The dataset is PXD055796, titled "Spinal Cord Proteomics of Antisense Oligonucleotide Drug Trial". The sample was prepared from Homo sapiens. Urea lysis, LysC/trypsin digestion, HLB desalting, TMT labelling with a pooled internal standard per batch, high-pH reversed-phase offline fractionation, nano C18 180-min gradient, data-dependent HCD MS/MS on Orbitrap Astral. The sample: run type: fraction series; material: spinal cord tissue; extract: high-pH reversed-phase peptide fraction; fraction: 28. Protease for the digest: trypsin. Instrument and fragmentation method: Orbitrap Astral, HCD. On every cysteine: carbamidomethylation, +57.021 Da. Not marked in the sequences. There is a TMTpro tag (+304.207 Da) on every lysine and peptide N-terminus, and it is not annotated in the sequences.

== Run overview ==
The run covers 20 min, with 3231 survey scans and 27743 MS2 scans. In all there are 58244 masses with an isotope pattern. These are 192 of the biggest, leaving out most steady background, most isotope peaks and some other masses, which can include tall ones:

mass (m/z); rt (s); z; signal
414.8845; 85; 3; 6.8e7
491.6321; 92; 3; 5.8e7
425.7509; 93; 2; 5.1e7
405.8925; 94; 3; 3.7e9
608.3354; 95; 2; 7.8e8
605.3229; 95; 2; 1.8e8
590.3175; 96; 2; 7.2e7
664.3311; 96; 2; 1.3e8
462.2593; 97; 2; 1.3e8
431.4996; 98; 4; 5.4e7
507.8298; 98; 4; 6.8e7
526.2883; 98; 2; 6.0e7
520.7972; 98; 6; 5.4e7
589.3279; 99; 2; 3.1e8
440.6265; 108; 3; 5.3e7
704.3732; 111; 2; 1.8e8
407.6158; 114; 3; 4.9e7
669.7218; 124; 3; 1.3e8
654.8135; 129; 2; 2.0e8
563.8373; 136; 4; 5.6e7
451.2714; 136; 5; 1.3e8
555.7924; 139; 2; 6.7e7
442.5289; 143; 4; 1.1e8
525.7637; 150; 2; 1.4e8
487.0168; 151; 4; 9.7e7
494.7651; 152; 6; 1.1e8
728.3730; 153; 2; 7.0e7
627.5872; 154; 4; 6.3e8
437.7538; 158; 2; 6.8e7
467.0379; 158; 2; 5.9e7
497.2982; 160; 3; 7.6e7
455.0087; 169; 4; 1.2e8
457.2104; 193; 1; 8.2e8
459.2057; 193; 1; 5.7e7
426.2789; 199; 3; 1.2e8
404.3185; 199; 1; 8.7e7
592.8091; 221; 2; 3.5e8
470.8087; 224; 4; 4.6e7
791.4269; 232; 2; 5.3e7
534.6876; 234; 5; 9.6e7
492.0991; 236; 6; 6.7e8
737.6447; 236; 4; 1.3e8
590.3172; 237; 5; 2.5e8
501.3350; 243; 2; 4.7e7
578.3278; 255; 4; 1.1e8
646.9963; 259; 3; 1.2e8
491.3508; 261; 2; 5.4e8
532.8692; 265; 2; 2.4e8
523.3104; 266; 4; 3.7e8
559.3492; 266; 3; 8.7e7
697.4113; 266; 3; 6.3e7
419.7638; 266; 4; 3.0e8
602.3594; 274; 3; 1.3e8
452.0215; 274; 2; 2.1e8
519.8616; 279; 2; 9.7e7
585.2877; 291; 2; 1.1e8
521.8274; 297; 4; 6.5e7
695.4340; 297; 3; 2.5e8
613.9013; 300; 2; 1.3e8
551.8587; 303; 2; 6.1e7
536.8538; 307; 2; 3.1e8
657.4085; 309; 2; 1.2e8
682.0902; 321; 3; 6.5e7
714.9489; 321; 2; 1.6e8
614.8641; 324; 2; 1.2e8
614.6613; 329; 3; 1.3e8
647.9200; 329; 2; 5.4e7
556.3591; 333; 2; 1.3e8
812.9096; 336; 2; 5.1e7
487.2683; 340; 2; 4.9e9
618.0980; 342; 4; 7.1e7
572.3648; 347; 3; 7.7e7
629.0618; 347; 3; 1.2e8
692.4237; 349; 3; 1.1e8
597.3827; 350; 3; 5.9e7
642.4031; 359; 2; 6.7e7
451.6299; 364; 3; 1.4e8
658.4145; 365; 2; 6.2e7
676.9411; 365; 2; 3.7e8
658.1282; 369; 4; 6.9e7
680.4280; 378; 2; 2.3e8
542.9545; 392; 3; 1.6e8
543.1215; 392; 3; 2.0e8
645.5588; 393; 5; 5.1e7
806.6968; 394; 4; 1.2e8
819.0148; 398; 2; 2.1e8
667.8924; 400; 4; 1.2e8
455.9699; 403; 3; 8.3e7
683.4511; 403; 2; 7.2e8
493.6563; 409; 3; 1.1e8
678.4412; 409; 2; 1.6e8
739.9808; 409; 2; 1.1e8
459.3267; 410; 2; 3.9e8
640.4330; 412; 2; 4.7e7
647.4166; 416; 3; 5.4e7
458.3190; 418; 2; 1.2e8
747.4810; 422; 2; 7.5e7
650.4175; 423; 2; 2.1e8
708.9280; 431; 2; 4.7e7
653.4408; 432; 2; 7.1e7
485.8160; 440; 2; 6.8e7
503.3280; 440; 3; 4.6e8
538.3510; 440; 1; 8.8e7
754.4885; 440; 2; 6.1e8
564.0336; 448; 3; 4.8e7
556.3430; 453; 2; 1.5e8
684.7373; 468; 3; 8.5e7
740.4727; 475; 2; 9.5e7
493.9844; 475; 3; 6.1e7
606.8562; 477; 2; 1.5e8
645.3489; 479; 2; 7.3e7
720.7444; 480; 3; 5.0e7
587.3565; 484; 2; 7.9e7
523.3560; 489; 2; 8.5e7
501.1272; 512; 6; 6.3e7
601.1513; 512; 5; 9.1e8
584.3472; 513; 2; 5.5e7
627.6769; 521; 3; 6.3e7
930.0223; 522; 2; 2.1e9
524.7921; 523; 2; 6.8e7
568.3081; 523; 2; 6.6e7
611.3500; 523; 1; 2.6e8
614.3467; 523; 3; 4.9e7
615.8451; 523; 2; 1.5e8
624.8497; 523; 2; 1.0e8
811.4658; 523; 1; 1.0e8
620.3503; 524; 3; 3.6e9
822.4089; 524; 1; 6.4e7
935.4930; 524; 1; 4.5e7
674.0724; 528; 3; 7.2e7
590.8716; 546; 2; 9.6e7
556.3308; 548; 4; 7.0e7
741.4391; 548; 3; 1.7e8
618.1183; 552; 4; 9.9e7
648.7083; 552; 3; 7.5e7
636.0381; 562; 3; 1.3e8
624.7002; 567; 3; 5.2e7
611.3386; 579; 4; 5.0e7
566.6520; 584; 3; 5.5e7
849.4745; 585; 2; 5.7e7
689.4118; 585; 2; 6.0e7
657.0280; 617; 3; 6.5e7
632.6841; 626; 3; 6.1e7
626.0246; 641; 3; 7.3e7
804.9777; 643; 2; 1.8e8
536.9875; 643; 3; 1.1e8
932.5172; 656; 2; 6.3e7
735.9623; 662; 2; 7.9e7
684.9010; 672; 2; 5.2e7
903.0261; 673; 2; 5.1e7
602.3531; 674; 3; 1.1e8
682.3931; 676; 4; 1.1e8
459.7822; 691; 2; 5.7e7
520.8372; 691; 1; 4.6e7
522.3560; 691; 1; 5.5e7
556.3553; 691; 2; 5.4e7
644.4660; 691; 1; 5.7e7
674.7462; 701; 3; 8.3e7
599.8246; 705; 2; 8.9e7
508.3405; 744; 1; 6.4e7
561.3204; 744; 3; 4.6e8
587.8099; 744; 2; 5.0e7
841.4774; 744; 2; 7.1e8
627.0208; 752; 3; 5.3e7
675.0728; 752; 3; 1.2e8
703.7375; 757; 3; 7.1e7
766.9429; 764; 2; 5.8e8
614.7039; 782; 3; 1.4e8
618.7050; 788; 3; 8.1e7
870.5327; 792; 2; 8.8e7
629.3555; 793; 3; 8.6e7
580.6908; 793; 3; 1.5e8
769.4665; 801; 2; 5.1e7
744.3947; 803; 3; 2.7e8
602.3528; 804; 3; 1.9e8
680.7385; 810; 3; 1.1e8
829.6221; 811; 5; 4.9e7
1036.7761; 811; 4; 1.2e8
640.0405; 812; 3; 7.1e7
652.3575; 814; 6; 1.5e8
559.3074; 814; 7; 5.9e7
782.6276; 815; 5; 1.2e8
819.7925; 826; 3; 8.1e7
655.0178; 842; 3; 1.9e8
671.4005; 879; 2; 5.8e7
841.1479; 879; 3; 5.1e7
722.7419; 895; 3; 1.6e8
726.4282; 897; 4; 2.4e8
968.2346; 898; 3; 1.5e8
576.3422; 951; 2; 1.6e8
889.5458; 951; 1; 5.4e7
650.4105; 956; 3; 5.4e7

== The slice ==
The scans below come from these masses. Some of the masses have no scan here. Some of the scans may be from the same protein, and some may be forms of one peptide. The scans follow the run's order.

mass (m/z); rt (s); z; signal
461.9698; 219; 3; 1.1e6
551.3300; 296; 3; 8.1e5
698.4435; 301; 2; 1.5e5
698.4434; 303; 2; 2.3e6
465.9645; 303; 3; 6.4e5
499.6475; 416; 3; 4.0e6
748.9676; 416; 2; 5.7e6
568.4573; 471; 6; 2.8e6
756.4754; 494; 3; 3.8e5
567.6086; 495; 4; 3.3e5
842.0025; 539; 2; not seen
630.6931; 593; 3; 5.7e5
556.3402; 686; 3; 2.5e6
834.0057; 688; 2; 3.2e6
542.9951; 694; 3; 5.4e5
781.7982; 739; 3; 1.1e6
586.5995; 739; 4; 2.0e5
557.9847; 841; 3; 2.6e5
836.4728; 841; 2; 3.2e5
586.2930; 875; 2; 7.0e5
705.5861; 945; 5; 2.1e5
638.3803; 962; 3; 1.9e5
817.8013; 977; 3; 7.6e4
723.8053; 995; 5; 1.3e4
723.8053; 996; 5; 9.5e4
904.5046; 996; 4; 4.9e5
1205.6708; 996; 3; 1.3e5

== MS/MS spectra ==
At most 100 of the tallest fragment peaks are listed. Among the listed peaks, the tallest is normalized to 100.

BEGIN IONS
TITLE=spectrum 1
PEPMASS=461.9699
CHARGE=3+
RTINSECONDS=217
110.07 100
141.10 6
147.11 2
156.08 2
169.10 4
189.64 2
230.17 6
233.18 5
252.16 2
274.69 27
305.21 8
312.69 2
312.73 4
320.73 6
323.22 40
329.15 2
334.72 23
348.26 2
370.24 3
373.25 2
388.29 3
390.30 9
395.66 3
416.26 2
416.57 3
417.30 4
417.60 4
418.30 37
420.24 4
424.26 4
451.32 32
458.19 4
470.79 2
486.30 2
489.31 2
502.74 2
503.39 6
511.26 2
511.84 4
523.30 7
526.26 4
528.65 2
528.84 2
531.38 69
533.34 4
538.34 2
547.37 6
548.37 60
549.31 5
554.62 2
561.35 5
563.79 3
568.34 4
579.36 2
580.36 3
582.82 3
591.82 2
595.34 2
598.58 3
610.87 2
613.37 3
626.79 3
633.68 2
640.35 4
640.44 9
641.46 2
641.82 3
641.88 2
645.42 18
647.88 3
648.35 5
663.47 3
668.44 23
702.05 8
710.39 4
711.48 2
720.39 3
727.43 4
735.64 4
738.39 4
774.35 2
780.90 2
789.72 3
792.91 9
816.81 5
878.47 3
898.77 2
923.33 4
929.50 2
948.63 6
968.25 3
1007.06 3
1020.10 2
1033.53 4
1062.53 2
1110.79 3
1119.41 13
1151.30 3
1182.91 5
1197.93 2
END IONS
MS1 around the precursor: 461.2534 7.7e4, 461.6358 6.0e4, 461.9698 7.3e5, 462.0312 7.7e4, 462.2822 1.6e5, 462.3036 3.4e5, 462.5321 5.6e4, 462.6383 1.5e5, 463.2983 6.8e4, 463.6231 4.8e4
Ion assignments:
  110.07 Imm-H
  531.38 b2
  548.37 y2
  323.22 y3^2+
  418.30 b1
  451.32 y1
  274.69 y2^2+
  668.44 b3
  334.72 b3^2+
  645.42 y3
  390.30 a1
  640.44 a3
  305.21 intact tag
  503.39 a2
  141.10 internal AP-CO
  169.10 internal AP
  370.24 b4^2+
Suggested sequence: LLHAPPK
Estimated confidence: highly likely

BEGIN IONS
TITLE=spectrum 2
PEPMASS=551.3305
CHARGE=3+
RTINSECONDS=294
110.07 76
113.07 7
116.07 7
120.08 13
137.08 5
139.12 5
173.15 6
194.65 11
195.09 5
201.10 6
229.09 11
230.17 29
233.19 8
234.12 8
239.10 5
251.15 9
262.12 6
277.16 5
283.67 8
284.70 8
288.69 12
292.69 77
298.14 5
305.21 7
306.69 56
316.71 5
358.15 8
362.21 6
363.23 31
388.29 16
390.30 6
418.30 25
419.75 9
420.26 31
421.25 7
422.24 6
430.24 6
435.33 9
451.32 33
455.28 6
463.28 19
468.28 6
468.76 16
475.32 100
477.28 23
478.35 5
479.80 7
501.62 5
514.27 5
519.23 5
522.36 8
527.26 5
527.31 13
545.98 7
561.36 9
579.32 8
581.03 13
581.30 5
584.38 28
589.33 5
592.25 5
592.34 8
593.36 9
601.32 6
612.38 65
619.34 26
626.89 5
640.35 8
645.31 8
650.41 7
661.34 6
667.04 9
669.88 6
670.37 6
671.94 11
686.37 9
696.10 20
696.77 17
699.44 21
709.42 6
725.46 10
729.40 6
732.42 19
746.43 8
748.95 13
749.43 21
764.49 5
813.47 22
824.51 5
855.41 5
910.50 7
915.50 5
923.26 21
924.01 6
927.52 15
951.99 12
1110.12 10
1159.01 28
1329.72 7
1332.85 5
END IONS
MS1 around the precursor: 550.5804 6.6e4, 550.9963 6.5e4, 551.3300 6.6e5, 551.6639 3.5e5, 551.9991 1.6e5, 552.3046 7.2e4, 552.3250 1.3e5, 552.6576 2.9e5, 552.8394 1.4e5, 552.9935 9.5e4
Ion assignments:
  475.32 b2
  110.07 Imm-H
  612.38 b3
  306.69 b3^2+
  451.32 y1
  363.23 b4^2+
  420.26 b5^2+
  584.38 a3
  418.30 b1
  477.28 b6^2+
  813.47 y4
  699.44 y3
  468.76 b6-NH3^2+
  927.52 y5
  120.08 Imm-F
  229.09 internal NN
  725.46 b4
  251.15 internal HL
  592.34 b8-H2O^2+
  234.12 internal NF-CO
  305.21 intact tag
  910.50 y5-NH3
  468.28 b6-H2O^2+
  262.12 internal NF
  201.10 internal NN-CO
  390.30 a1
  195.09 internal GH
  589.33 y7^2+
Suggested sequence: LGHLNNFTK
Estimated confidence: almost certain

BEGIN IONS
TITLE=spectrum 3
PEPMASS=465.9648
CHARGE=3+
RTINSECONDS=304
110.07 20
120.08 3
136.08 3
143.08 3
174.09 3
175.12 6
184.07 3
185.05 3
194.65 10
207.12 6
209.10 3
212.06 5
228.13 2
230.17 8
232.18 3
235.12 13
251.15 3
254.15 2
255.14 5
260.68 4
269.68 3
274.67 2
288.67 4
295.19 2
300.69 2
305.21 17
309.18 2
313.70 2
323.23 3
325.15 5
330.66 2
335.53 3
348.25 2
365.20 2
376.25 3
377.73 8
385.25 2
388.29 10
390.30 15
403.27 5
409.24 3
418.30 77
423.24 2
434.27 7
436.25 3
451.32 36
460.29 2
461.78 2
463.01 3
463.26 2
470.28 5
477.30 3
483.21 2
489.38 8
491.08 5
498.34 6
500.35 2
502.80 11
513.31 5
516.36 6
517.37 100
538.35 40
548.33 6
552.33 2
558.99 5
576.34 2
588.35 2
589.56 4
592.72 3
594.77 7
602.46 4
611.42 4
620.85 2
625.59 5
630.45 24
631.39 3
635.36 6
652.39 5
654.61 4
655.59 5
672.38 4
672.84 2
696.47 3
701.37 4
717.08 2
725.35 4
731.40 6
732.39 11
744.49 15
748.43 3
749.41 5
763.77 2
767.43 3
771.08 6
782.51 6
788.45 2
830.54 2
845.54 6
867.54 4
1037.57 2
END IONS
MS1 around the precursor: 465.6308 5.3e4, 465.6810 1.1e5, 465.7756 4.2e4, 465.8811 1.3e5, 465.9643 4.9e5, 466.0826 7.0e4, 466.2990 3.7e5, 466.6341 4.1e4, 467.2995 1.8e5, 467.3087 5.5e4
Ion assignments:
  517.37 b2
  418.30 b1
  538.35 y2
  451.32 y1
  630.45 b3
  305.21 intact tag
  390.30 a1
  744.49 b4
  489.38 a2
  635.36 y3-NH3
  749.41 y4-NH3
  652.39 y3
  602.46 a3
  269.68 y2^2+
  748.43 y4-H2O
  228.13 internal LN
  460.29 precursor-NH3^3+
Suggested sequence: LVLNNSK
Estimated confidence: highly likely

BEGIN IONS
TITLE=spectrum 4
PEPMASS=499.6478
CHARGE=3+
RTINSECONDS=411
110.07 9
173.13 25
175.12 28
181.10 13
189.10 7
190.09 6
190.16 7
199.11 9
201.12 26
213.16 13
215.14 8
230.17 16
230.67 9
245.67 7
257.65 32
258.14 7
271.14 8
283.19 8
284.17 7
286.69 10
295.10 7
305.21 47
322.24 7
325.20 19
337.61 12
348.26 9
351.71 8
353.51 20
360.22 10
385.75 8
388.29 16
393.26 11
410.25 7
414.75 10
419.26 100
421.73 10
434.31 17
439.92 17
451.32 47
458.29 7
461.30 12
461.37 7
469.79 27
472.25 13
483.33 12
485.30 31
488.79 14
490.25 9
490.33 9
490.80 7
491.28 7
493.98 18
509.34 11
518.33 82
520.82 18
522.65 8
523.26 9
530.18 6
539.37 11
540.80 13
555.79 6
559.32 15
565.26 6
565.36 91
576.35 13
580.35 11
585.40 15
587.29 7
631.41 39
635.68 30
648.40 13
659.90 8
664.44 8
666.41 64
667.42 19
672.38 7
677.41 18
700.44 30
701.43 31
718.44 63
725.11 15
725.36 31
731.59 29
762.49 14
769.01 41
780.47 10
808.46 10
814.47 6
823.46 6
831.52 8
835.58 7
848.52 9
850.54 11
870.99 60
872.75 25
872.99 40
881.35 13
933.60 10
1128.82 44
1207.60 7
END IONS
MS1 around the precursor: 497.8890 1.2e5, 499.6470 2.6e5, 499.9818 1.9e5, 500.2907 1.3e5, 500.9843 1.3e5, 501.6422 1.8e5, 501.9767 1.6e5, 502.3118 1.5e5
Ion assignments:
  419.26 b1
  565.36 y2
  518.33 b2
  666.41 y3
  718.44 b4
  451.32 y1
  305.21 intact tag
  631.41 b3
  700.44 b4-H2O
  325.20 y3-NH3^2+
  493.98 precursor-NH3^3+
  648.40 y3-H2O
  848.52 y5-H2O
  490.33 a2
  831.52 b5
  283.19 y2^2+
Suggested sequence: NVLSLTNK
Estimated confidence: almost certain

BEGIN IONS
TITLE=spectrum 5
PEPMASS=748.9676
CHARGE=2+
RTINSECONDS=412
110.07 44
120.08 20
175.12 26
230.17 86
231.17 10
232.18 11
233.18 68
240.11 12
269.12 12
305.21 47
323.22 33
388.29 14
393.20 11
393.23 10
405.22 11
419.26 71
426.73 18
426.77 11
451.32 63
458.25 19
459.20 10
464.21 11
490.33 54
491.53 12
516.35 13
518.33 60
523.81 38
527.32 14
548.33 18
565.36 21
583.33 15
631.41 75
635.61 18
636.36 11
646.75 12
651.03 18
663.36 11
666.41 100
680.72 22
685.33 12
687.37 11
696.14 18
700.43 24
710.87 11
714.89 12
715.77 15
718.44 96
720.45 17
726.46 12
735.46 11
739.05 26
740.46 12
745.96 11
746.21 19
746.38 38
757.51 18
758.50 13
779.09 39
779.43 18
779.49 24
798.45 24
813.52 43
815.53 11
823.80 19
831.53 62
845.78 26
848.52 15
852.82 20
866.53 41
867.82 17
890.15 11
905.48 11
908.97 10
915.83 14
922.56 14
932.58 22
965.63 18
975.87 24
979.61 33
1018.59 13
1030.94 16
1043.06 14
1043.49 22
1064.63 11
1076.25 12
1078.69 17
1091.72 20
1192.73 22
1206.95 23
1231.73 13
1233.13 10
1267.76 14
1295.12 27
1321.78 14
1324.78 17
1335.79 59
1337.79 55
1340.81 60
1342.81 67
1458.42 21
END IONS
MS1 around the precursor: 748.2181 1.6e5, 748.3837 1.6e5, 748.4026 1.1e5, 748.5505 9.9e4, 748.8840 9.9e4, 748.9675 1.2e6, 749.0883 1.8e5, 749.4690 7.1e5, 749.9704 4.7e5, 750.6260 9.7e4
Same neutral mass as scan 4, in a different charge state and at about the same time. Recurring here: that scan's b1, b2, b3, b4, b5, y1, y2 and y3.
Ion assignments:
  666.41 y3
  718.44 b4
  631.41 b3
  419.26 b1
  451.32 y1
  831.53 b5
  518.33 b2
  490.33 a2
  305.21 intact tag
  813.52 b5-H2O
  866.53 y5
  979.61 y6
  779.49 y4
  700.43 b4-H2O
  932.58 b6
  565.36 y2
  548.33 y2-NH3
  1078.69 y7
  848.52 y5-H2O
  740.46 precursor-NH3^2+
Suggested sequence: NVLSLTNK
Estimated confidence: almost certain

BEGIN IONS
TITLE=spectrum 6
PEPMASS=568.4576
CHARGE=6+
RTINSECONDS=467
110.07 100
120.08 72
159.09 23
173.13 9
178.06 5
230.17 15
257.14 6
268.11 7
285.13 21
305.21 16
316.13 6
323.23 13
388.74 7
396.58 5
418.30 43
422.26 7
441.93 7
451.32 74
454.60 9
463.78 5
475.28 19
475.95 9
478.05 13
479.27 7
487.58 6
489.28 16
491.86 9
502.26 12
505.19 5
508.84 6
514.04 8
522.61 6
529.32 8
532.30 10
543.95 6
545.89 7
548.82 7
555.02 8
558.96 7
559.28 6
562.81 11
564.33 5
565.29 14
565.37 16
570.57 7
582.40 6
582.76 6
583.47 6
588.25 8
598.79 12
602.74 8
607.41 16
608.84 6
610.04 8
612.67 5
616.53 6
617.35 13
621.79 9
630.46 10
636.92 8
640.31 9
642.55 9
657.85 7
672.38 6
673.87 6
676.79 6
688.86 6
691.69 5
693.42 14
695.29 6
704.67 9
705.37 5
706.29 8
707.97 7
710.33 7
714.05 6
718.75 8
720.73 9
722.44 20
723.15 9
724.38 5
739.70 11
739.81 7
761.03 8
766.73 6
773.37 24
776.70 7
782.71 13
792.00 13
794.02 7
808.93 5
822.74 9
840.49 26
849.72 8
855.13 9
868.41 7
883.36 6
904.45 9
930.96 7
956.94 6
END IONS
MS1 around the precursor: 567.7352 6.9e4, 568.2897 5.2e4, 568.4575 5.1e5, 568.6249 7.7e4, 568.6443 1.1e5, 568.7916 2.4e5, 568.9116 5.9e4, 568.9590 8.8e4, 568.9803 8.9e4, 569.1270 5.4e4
Ion assignments:
  110.07 Imm-H
  451.32 y1
  120.08 Imm-F
  418.30 b1
  840.49 b4
  159.09 Imm-W
  285.13 internal FH
  722.44 y4
  305.21 intact tag
  489.28 b5^2+
  607.41 y3
  565.37 b2
  565.29 precursor-H2O^6+
  693.42 b3
  782.71 b17^3+
  502.26 b9^3+
  562.81 b6^2+
  739.70 b16^3+
  761.03 y18^3+
  657.85 y10-H2O^2+
  257.14 internal FH-CO
  724.38 b8^2+
Suggested sequence: LFQFHFHWGSTNEHGSEHTVDGVK isolated at M+1
Estimated confidence: almost certain

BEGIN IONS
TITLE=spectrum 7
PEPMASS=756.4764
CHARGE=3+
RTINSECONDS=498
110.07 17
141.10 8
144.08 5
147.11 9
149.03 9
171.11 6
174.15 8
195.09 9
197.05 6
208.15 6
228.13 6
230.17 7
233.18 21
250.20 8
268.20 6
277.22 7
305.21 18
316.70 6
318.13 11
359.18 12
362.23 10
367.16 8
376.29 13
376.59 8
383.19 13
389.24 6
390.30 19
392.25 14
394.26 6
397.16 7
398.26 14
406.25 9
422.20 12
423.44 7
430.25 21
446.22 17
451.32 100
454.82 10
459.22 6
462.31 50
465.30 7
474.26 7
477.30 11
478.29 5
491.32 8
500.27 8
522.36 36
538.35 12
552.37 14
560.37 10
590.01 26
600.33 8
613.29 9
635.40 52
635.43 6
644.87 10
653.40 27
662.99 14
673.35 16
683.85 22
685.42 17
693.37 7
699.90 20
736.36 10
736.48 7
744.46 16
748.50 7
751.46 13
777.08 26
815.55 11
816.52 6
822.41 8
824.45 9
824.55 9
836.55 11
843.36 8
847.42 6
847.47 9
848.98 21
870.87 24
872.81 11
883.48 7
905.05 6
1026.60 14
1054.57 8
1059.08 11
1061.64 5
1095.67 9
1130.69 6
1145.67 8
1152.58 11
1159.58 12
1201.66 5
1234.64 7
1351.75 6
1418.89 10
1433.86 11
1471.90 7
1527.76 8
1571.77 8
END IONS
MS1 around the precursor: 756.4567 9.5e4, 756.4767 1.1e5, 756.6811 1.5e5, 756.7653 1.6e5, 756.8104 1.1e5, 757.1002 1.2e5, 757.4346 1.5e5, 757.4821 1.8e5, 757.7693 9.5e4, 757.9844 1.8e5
Ion assignments:
  451.32 y1
  635.40 y3
  462.31 b3^2+
  653.40 b7^2+
  305.21 intact tag
  392.25 b1
  751.46 b9-H2O^2+
  538.35 y2
  560.37 b5^2+
  1418.89 b8
  824.55 b2
Suggested sequence: SKVPVEGLTIPSK
Estimated confidence: almost certain

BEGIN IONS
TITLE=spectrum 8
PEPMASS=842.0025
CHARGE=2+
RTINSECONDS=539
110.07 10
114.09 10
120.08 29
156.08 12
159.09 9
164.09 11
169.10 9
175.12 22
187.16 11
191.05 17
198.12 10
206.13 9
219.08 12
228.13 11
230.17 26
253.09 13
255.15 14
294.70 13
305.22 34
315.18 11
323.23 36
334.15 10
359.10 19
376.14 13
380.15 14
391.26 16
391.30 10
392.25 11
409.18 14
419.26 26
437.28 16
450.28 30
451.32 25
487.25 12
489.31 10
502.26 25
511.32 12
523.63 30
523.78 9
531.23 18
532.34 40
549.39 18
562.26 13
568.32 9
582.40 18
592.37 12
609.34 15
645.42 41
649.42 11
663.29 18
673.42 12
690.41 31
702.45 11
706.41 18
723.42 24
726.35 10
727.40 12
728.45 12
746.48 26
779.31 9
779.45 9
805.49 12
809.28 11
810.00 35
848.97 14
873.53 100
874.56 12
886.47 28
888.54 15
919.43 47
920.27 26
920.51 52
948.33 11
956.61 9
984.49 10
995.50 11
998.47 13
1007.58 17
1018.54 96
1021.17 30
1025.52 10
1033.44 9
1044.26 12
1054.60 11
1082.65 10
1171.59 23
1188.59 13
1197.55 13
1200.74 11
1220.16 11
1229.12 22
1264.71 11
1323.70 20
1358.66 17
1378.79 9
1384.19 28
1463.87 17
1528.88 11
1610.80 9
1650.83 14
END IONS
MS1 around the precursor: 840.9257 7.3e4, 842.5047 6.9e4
Ion assignments:
  873.53 y5-CH4SO
  920.51 y5-NH3
  645.42 b3
  532.34 b2
  305.22 intact tag
  419.26 b1
  746.48 b4
  451.32 y1
  391.26 a1
  728.45 b4-H2O
  727.40 y3
  956.61 b6
Suggested sequence: NLLTPLM(+15.99)EK
Estimated confidence: highly likely

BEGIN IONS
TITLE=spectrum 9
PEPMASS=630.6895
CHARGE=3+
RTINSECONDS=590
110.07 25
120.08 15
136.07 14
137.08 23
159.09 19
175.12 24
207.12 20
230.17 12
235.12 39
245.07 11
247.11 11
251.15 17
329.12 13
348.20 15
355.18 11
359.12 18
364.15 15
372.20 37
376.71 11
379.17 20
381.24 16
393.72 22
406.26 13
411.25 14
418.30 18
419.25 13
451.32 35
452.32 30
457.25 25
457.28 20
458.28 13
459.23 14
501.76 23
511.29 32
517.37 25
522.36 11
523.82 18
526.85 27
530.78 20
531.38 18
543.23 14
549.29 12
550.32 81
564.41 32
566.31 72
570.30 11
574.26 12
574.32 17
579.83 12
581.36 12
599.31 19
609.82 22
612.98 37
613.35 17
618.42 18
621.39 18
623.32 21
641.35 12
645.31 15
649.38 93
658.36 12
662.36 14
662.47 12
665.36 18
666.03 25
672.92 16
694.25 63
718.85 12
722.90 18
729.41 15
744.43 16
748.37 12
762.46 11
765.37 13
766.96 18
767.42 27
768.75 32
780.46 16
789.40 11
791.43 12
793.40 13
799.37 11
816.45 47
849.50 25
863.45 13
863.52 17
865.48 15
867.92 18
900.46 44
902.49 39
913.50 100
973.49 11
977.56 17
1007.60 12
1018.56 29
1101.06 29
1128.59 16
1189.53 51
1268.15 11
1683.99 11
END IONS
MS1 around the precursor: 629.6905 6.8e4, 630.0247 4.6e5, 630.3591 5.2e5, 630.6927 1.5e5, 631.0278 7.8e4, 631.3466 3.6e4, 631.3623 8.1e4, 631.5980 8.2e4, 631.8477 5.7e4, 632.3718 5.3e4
Ion assignments:
  913.50 y7
  649.38 b4
  550.32 b3
  566.31 y4
  816.45 y6
  457.25 y7^2+
  110.07 Imm-H
  849.50 b6
  175.12 y1
  621.39 a4
  977.56 b7
  1128.59 y9
  120.08 Imm-F
  348.20 internal PHL
  662.36 y5-NH3
  406.26 b1
  549.29 y4-NH3
  762.46 b5
Suggested sequence: TSGVLSQPHLPFFR
Estimated confidence: almost certain

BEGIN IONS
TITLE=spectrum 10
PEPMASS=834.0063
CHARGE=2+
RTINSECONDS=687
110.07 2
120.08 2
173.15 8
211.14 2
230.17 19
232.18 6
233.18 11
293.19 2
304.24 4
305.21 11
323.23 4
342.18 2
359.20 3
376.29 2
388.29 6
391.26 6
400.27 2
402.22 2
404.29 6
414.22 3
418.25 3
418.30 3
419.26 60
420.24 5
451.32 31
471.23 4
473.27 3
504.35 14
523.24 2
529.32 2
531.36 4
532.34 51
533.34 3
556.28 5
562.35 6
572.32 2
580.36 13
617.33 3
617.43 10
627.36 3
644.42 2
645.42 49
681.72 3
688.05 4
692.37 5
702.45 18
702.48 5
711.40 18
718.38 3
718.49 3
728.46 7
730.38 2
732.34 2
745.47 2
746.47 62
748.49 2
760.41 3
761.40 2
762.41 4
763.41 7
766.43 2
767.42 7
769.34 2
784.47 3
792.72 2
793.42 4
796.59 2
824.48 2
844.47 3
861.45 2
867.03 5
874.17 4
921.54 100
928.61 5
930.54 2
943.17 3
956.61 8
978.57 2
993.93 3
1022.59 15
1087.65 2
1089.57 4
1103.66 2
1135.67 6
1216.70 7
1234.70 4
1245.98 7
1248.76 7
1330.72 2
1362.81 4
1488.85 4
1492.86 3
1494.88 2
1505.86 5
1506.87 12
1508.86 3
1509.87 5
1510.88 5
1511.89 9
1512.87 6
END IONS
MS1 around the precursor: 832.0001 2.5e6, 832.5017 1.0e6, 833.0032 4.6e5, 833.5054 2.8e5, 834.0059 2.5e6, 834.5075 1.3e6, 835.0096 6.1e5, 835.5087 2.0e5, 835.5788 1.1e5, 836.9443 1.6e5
Relative to scan 8, the neutral mass is about 15.99 Da lighter. Shared peaks include scan 8's b1, b2, b3, b4, b6 and y1. Shifted by that mass: scan 8's y3 to 711.40.
Ion assignments:
  921.54 y5
  746.47 b4
  419.26 b1
  532.34 b2
  645.42 b3
  451.32 y1
  711.40 y3
  1022.59 y6
  504.35 a2
  580.36 y2
  305.21 intact tag
  617.43 a3
  956.61 b6
  1248.76 y8
  728.46 b4-H2O
  1216.70 b8
  391.26 a1
  1135.67 y7
  562.35 y2-H2O
  928.61 a6
  471.23 internal PLME
  211.14 internal PL
  1087.65 b7
  824.48 y4
  342.18 internal PLM
Suggested sequence: NLLTPLMEK
Estimated confidence: almost certain

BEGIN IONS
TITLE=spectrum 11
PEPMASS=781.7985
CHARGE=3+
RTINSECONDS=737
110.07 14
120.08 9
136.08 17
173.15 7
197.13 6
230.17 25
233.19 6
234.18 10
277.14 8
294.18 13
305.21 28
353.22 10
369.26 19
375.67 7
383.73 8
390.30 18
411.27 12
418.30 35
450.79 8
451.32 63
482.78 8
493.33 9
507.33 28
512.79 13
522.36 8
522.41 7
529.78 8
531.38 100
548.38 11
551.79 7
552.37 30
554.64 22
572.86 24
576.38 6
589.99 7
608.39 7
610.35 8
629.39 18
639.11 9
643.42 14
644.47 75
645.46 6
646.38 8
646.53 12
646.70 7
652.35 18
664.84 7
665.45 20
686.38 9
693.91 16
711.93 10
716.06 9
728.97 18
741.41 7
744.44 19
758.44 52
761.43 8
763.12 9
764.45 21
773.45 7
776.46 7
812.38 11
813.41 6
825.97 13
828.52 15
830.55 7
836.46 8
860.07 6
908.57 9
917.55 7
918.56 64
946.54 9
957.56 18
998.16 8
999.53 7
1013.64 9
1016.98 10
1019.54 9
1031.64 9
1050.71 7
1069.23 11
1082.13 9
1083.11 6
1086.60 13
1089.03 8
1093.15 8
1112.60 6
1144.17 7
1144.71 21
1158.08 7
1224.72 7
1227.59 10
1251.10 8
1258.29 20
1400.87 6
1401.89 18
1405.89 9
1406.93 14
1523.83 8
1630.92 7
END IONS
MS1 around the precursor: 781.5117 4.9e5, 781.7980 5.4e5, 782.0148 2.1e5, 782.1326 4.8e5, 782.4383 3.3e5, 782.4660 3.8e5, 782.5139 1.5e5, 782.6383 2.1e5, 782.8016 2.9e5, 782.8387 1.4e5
Ion assignments:
  451.32 y1
  758.44 b7^2+
  552.37 y2
  507.33 b3^2+
  305.21 intact tag
  572.86 b4^2+
  1144.71 b4
  665.45 y3
  369.26 b1^2+
  957.56 y5
  629.39 b5^2+
  136.08 Imm-Y
  693.91 b6^2+
  828.52 y4
  1086.60 y6
  450.79 b2^2+
Suggested sequence: KYLMIEEYLTK
Estimated confidence: almost certain

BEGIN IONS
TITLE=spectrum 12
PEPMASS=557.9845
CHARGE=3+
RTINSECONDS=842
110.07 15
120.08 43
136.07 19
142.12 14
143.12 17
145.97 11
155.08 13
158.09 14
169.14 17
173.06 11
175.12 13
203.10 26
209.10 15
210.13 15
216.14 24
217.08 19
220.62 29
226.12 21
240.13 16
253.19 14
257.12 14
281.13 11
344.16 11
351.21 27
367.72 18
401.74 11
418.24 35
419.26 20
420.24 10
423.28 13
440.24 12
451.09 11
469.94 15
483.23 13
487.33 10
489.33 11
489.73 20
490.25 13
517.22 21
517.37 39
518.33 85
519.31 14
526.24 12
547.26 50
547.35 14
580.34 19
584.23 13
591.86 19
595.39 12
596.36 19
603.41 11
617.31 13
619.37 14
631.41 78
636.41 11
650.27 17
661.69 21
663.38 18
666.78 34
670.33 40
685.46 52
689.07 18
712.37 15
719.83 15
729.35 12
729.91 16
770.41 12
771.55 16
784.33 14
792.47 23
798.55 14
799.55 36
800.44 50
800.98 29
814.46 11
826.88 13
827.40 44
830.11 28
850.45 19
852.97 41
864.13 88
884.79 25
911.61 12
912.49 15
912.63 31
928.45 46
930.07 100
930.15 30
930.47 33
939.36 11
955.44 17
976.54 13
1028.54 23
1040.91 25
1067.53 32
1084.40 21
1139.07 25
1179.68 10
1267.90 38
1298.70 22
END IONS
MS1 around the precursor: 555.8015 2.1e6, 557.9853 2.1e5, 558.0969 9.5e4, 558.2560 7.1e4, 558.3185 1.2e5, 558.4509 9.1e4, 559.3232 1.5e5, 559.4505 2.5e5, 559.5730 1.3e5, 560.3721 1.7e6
Ion assignments:
  518.33 b2
  631.41 b3
  928.45 y8
  827.40 y7
  120.08 Imm-F
  418.24 y4
  419.26 b1
  712.37 y6
  158.09 y1-NH3
  175.12 y1
  603.41 a3
Suggested sequence: NVLITDFFGSVR
Estimated confidence: almost certain

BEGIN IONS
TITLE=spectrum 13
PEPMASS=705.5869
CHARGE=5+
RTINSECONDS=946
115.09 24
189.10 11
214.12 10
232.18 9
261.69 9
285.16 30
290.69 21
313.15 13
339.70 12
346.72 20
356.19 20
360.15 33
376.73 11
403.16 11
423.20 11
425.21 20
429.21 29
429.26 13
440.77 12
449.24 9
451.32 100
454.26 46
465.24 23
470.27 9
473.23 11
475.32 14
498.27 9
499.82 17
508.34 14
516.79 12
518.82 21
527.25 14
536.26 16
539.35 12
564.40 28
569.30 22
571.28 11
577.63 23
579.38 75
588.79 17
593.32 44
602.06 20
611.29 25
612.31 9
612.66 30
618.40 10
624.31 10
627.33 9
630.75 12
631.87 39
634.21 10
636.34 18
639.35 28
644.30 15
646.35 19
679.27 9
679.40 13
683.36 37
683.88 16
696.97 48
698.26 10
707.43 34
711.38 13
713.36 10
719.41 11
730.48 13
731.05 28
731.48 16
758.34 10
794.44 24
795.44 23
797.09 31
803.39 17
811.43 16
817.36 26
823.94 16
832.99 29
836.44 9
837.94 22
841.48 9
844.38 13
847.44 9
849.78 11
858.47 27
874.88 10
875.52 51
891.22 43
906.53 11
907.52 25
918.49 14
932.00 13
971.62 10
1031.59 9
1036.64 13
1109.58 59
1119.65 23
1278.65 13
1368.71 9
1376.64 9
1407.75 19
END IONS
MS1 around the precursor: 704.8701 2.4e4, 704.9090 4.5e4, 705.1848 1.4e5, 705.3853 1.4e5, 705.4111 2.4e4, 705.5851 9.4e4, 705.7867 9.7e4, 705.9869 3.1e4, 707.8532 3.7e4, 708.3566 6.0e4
Ion assignments:
  451.32 y1
  579.38 y3
  707.43 y5
  907.52 b5
  794.44 b4
  1119.65 y11
  837.94 b13-H2O^2+
  811.43 b12^2+
  679.40 b3
  906.53 y8
  1031.59 y10-NH3
  261.69 y2^2+
Suggested sequence: FQVDLVSEN(+0.98)AGRAAAAAAAAAAAAAAAGAGAGAK isolated at M+2
Estimated confidence: more likely than not

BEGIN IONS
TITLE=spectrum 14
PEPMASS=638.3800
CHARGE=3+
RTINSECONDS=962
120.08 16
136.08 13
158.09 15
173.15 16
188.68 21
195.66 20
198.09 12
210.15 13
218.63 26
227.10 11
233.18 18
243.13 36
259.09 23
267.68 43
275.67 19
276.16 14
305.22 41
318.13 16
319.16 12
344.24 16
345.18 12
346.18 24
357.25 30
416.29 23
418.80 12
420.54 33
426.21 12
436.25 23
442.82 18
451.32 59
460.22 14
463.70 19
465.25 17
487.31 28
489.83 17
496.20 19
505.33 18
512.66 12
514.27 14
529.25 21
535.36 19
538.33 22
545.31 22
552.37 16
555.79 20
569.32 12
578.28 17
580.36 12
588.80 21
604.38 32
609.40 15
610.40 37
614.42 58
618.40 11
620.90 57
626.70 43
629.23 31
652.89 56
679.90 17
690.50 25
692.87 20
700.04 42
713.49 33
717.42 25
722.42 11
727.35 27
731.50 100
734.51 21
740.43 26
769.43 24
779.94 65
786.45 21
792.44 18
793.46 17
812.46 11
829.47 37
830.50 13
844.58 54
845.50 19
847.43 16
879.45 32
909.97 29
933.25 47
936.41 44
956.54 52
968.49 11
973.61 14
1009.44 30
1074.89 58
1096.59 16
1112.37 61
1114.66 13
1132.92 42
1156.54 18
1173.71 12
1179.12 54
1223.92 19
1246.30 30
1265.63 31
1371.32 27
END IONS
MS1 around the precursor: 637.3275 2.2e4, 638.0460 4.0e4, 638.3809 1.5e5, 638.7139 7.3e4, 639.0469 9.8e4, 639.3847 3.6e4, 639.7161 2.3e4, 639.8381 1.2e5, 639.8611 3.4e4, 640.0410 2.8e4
Ion assignments:
  731.50 b4
  451.32 y1
  614.42 b3-H2O
  844.58 b5
  267.68 y2-H2O^2+
  305.22 intact tag
  713.49 b4-H2O
  740.43 y4
  793.46 y5-H2O
  552.37 y2
  609.40 y3
  973.61 b6
  1173.71 b8
  722.42 y4-H2O
Suggested sequence: ILTVLEEAMGTK
Estimated confidence: almost certain

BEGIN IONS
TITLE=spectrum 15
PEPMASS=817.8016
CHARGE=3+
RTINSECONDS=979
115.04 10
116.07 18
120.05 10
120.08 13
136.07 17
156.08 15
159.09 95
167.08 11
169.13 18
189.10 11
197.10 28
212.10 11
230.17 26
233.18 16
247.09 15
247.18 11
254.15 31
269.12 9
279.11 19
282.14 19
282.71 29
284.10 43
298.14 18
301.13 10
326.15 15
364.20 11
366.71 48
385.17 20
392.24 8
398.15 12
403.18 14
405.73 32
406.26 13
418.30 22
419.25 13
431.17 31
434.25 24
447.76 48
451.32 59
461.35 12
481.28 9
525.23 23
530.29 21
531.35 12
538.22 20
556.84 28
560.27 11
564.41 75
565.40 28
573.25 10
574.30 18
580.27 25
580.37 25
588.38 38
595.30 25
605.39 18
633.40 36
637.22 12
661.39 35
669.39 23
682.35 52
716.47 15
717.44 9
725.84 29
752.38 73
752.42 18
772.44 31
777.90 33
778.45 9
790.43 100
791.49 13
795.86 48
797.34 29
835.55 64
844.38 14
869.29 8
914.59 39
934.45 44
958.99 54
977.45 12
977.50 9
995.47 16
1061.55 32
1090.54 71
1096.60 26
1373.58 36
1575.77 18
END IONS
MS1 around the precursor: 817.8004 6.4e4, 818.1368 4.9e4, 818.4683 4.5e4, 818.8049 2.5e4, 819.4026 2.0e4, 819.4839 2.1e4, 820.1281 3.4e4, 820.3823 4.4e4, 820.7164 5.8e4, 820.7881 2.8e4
Ion assignments:
  790.43 b4
  159.09 Imm-W
  564.41 y2
  1090.54 b6
  835.55 y5
  451.32 y1
  588.38 y8^2+
  633.40 a3
  661.39 b3
  282.71 y2^2+
  434.25 b1
  530.29 b2-H2O
  406.26 a1
Suggested sequence: ENLEWNWNLIGTILK
Estimated confidence: highly likely

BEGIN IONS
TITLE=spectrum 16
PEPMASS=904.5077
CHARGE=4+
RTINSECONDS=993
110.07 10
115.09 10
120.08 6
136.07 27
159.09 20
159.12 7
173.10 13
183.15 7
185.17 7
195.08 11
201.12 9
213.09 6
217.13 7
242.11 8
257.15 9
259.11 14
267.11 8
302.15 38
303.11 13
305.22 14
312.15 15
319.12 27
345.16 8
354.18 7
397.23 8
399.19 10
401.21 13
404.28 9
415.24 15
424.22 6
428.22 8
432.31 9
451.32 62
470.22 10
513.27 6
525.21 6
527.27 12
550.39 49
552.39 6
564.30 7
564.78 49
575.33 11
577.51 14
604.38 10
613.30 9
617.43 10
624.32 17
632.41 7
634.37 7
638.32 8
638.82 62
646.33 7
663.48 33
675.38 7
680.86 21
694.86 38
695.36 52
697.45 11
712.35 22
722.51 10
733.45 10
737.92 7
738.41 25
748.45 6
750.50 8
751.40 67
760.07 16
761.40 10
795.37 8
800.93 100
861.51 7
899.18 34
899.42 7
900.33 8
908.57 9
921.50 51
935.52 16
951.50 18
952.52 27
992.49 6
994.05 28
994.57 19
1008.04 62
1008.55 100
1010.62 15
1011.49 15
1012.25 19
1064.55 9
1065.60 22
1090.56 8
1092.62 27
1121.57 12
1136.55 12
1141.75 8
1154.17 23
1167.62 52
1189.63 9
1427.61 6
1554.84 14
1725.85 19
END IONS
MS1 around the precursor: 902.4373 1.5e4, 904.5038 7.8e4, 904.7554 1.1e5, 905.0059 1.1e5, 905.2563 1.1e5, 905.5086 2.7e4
Ion assignments:
  800.93 b11^2+
  1008.55 b15^2+ M+1
  751.40 b10^2+
  451.32 y1
  1008.04 b15^2+
  695.36 b9^2+ M+1
  550.39 y2
  564.78 b7^2+
  694.86 b9^2+
  302.15 internal PFG
  663.48 y3
  136.07 Imm-Y
  951.50 b14^2+
  401.21 internal VPFG
  110.07 Imm-H
  908.57 y6
  404.28 b1
  1189.63 b18^2+
  750.50 y4
  638.32 b8^2+
  120.08 Imm-F
Suggested sequence: VNSEQEHFLIVPFGLLYSEVTASSLVK
Estimated confidence: highly likely

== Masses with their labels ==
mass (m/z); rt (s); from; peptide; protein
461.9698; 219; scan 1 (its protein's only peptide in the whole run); LLHAPPK; FIBP (rests on one peptide)
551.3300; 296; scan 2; LGHLNNFTK; RICTOR
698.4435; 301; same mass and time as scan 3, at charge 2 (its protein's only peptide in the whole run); LVLNNSK; TBCEL (rests on one peptide)
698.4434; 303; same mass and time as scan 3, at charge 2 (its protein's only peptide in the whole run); LVLNNSK; TBCEL (rests on one peptide)
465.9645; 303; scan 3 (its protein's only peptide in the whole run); LVLNNSK; TBCEL (rests on one peptide)
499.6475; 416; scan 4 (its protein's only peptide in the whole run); NVLSLTNK; ITGB1 (rests on one peptide)
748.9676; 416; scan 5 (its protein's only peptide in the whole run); NVLSLTNK; ITGB1 (rests on one peptide)
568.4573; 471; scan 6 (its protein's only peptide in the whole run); LFQFHFHWGSTNEHGSEHTVDGVK isolated at M+1; CA1 (rests on one peptide)
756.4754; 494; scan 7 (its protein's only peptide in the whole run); SKVPVEGLTIPSK; BTBD8 (rests on one peptide)
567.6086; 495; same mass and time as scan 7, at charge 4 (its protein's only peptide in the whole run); SKVPVEGLTIPSK; BTBD8 (rests on one peptide)
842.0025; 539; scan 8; NLLTPLM(+15.99)EK; XPOT
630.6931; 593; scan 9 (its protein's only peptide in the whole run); TSGVLSQPHLPFFR; MAP2K7 (rests on one peptide)
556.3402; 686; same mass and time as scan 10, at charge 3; NLLTPLMEK; XPOT
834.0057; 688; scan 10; NLLTPLMEK; XPOT
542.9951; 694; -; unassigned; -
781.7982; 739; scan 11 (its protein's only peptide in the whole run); KYLMIEEYLTK; BAG3 (rests on one peptide)
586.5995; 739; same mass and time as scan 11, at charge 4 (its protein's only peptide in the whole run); KYLMIEEYLTK; BAG3 (rests on one peptide)
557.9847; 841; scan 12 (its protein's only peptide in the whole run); NVLITDFFGSVR; PIGK (rests on one peptide)
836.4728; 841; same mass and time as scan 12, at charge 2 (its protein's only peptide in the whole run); NVLITDFFGSVR; PIGK (rests on one peptide)
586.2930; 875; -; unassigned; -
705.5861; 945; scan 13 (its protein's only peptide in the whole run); FQVDLVSEN(+0.98)AGRAAAAAAAAAAAAAAAGAGAGAK isolated at M+2 (uncertain); SLC12A2, if the peptide is right (rests on one peptide)
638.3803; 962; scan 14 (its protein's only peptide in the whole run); ILTVLEEAMGTK; ETNPPL (rests on one peptide)
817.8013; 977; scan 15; ENLEWNWNLIGTILK; RICTOR
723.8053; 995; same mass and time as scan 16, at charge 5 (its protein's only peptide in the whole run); VNSEQEHFLIVPFGLLYSEVTASSLVK; ADD1 (rests on one peptide)
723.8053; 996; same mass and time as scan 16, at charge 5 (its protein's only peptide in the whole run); VNSEQEHFLIVPFGLLYSEVTASSLVK; ADD1 (rests on one peptide)
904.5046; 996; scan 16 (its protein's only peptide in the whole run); VNSEQEHFLIVPFGLLYSEVTASSLVK; ADD1 (rests on one peptide)
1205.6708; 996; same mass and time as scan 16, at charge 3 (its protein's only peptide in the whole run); VNSEQEHFLIVPFGLLYSEVTASSLVK; ADD1 (rests on one peptide)

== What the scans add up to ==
- Scans 2 and 15: 2 peptides of Rapamycin-insensitive companion of mTOR (RICTOR, Q6R327). These scans cover residues 57-65 and 542-556 of its 1708 residues.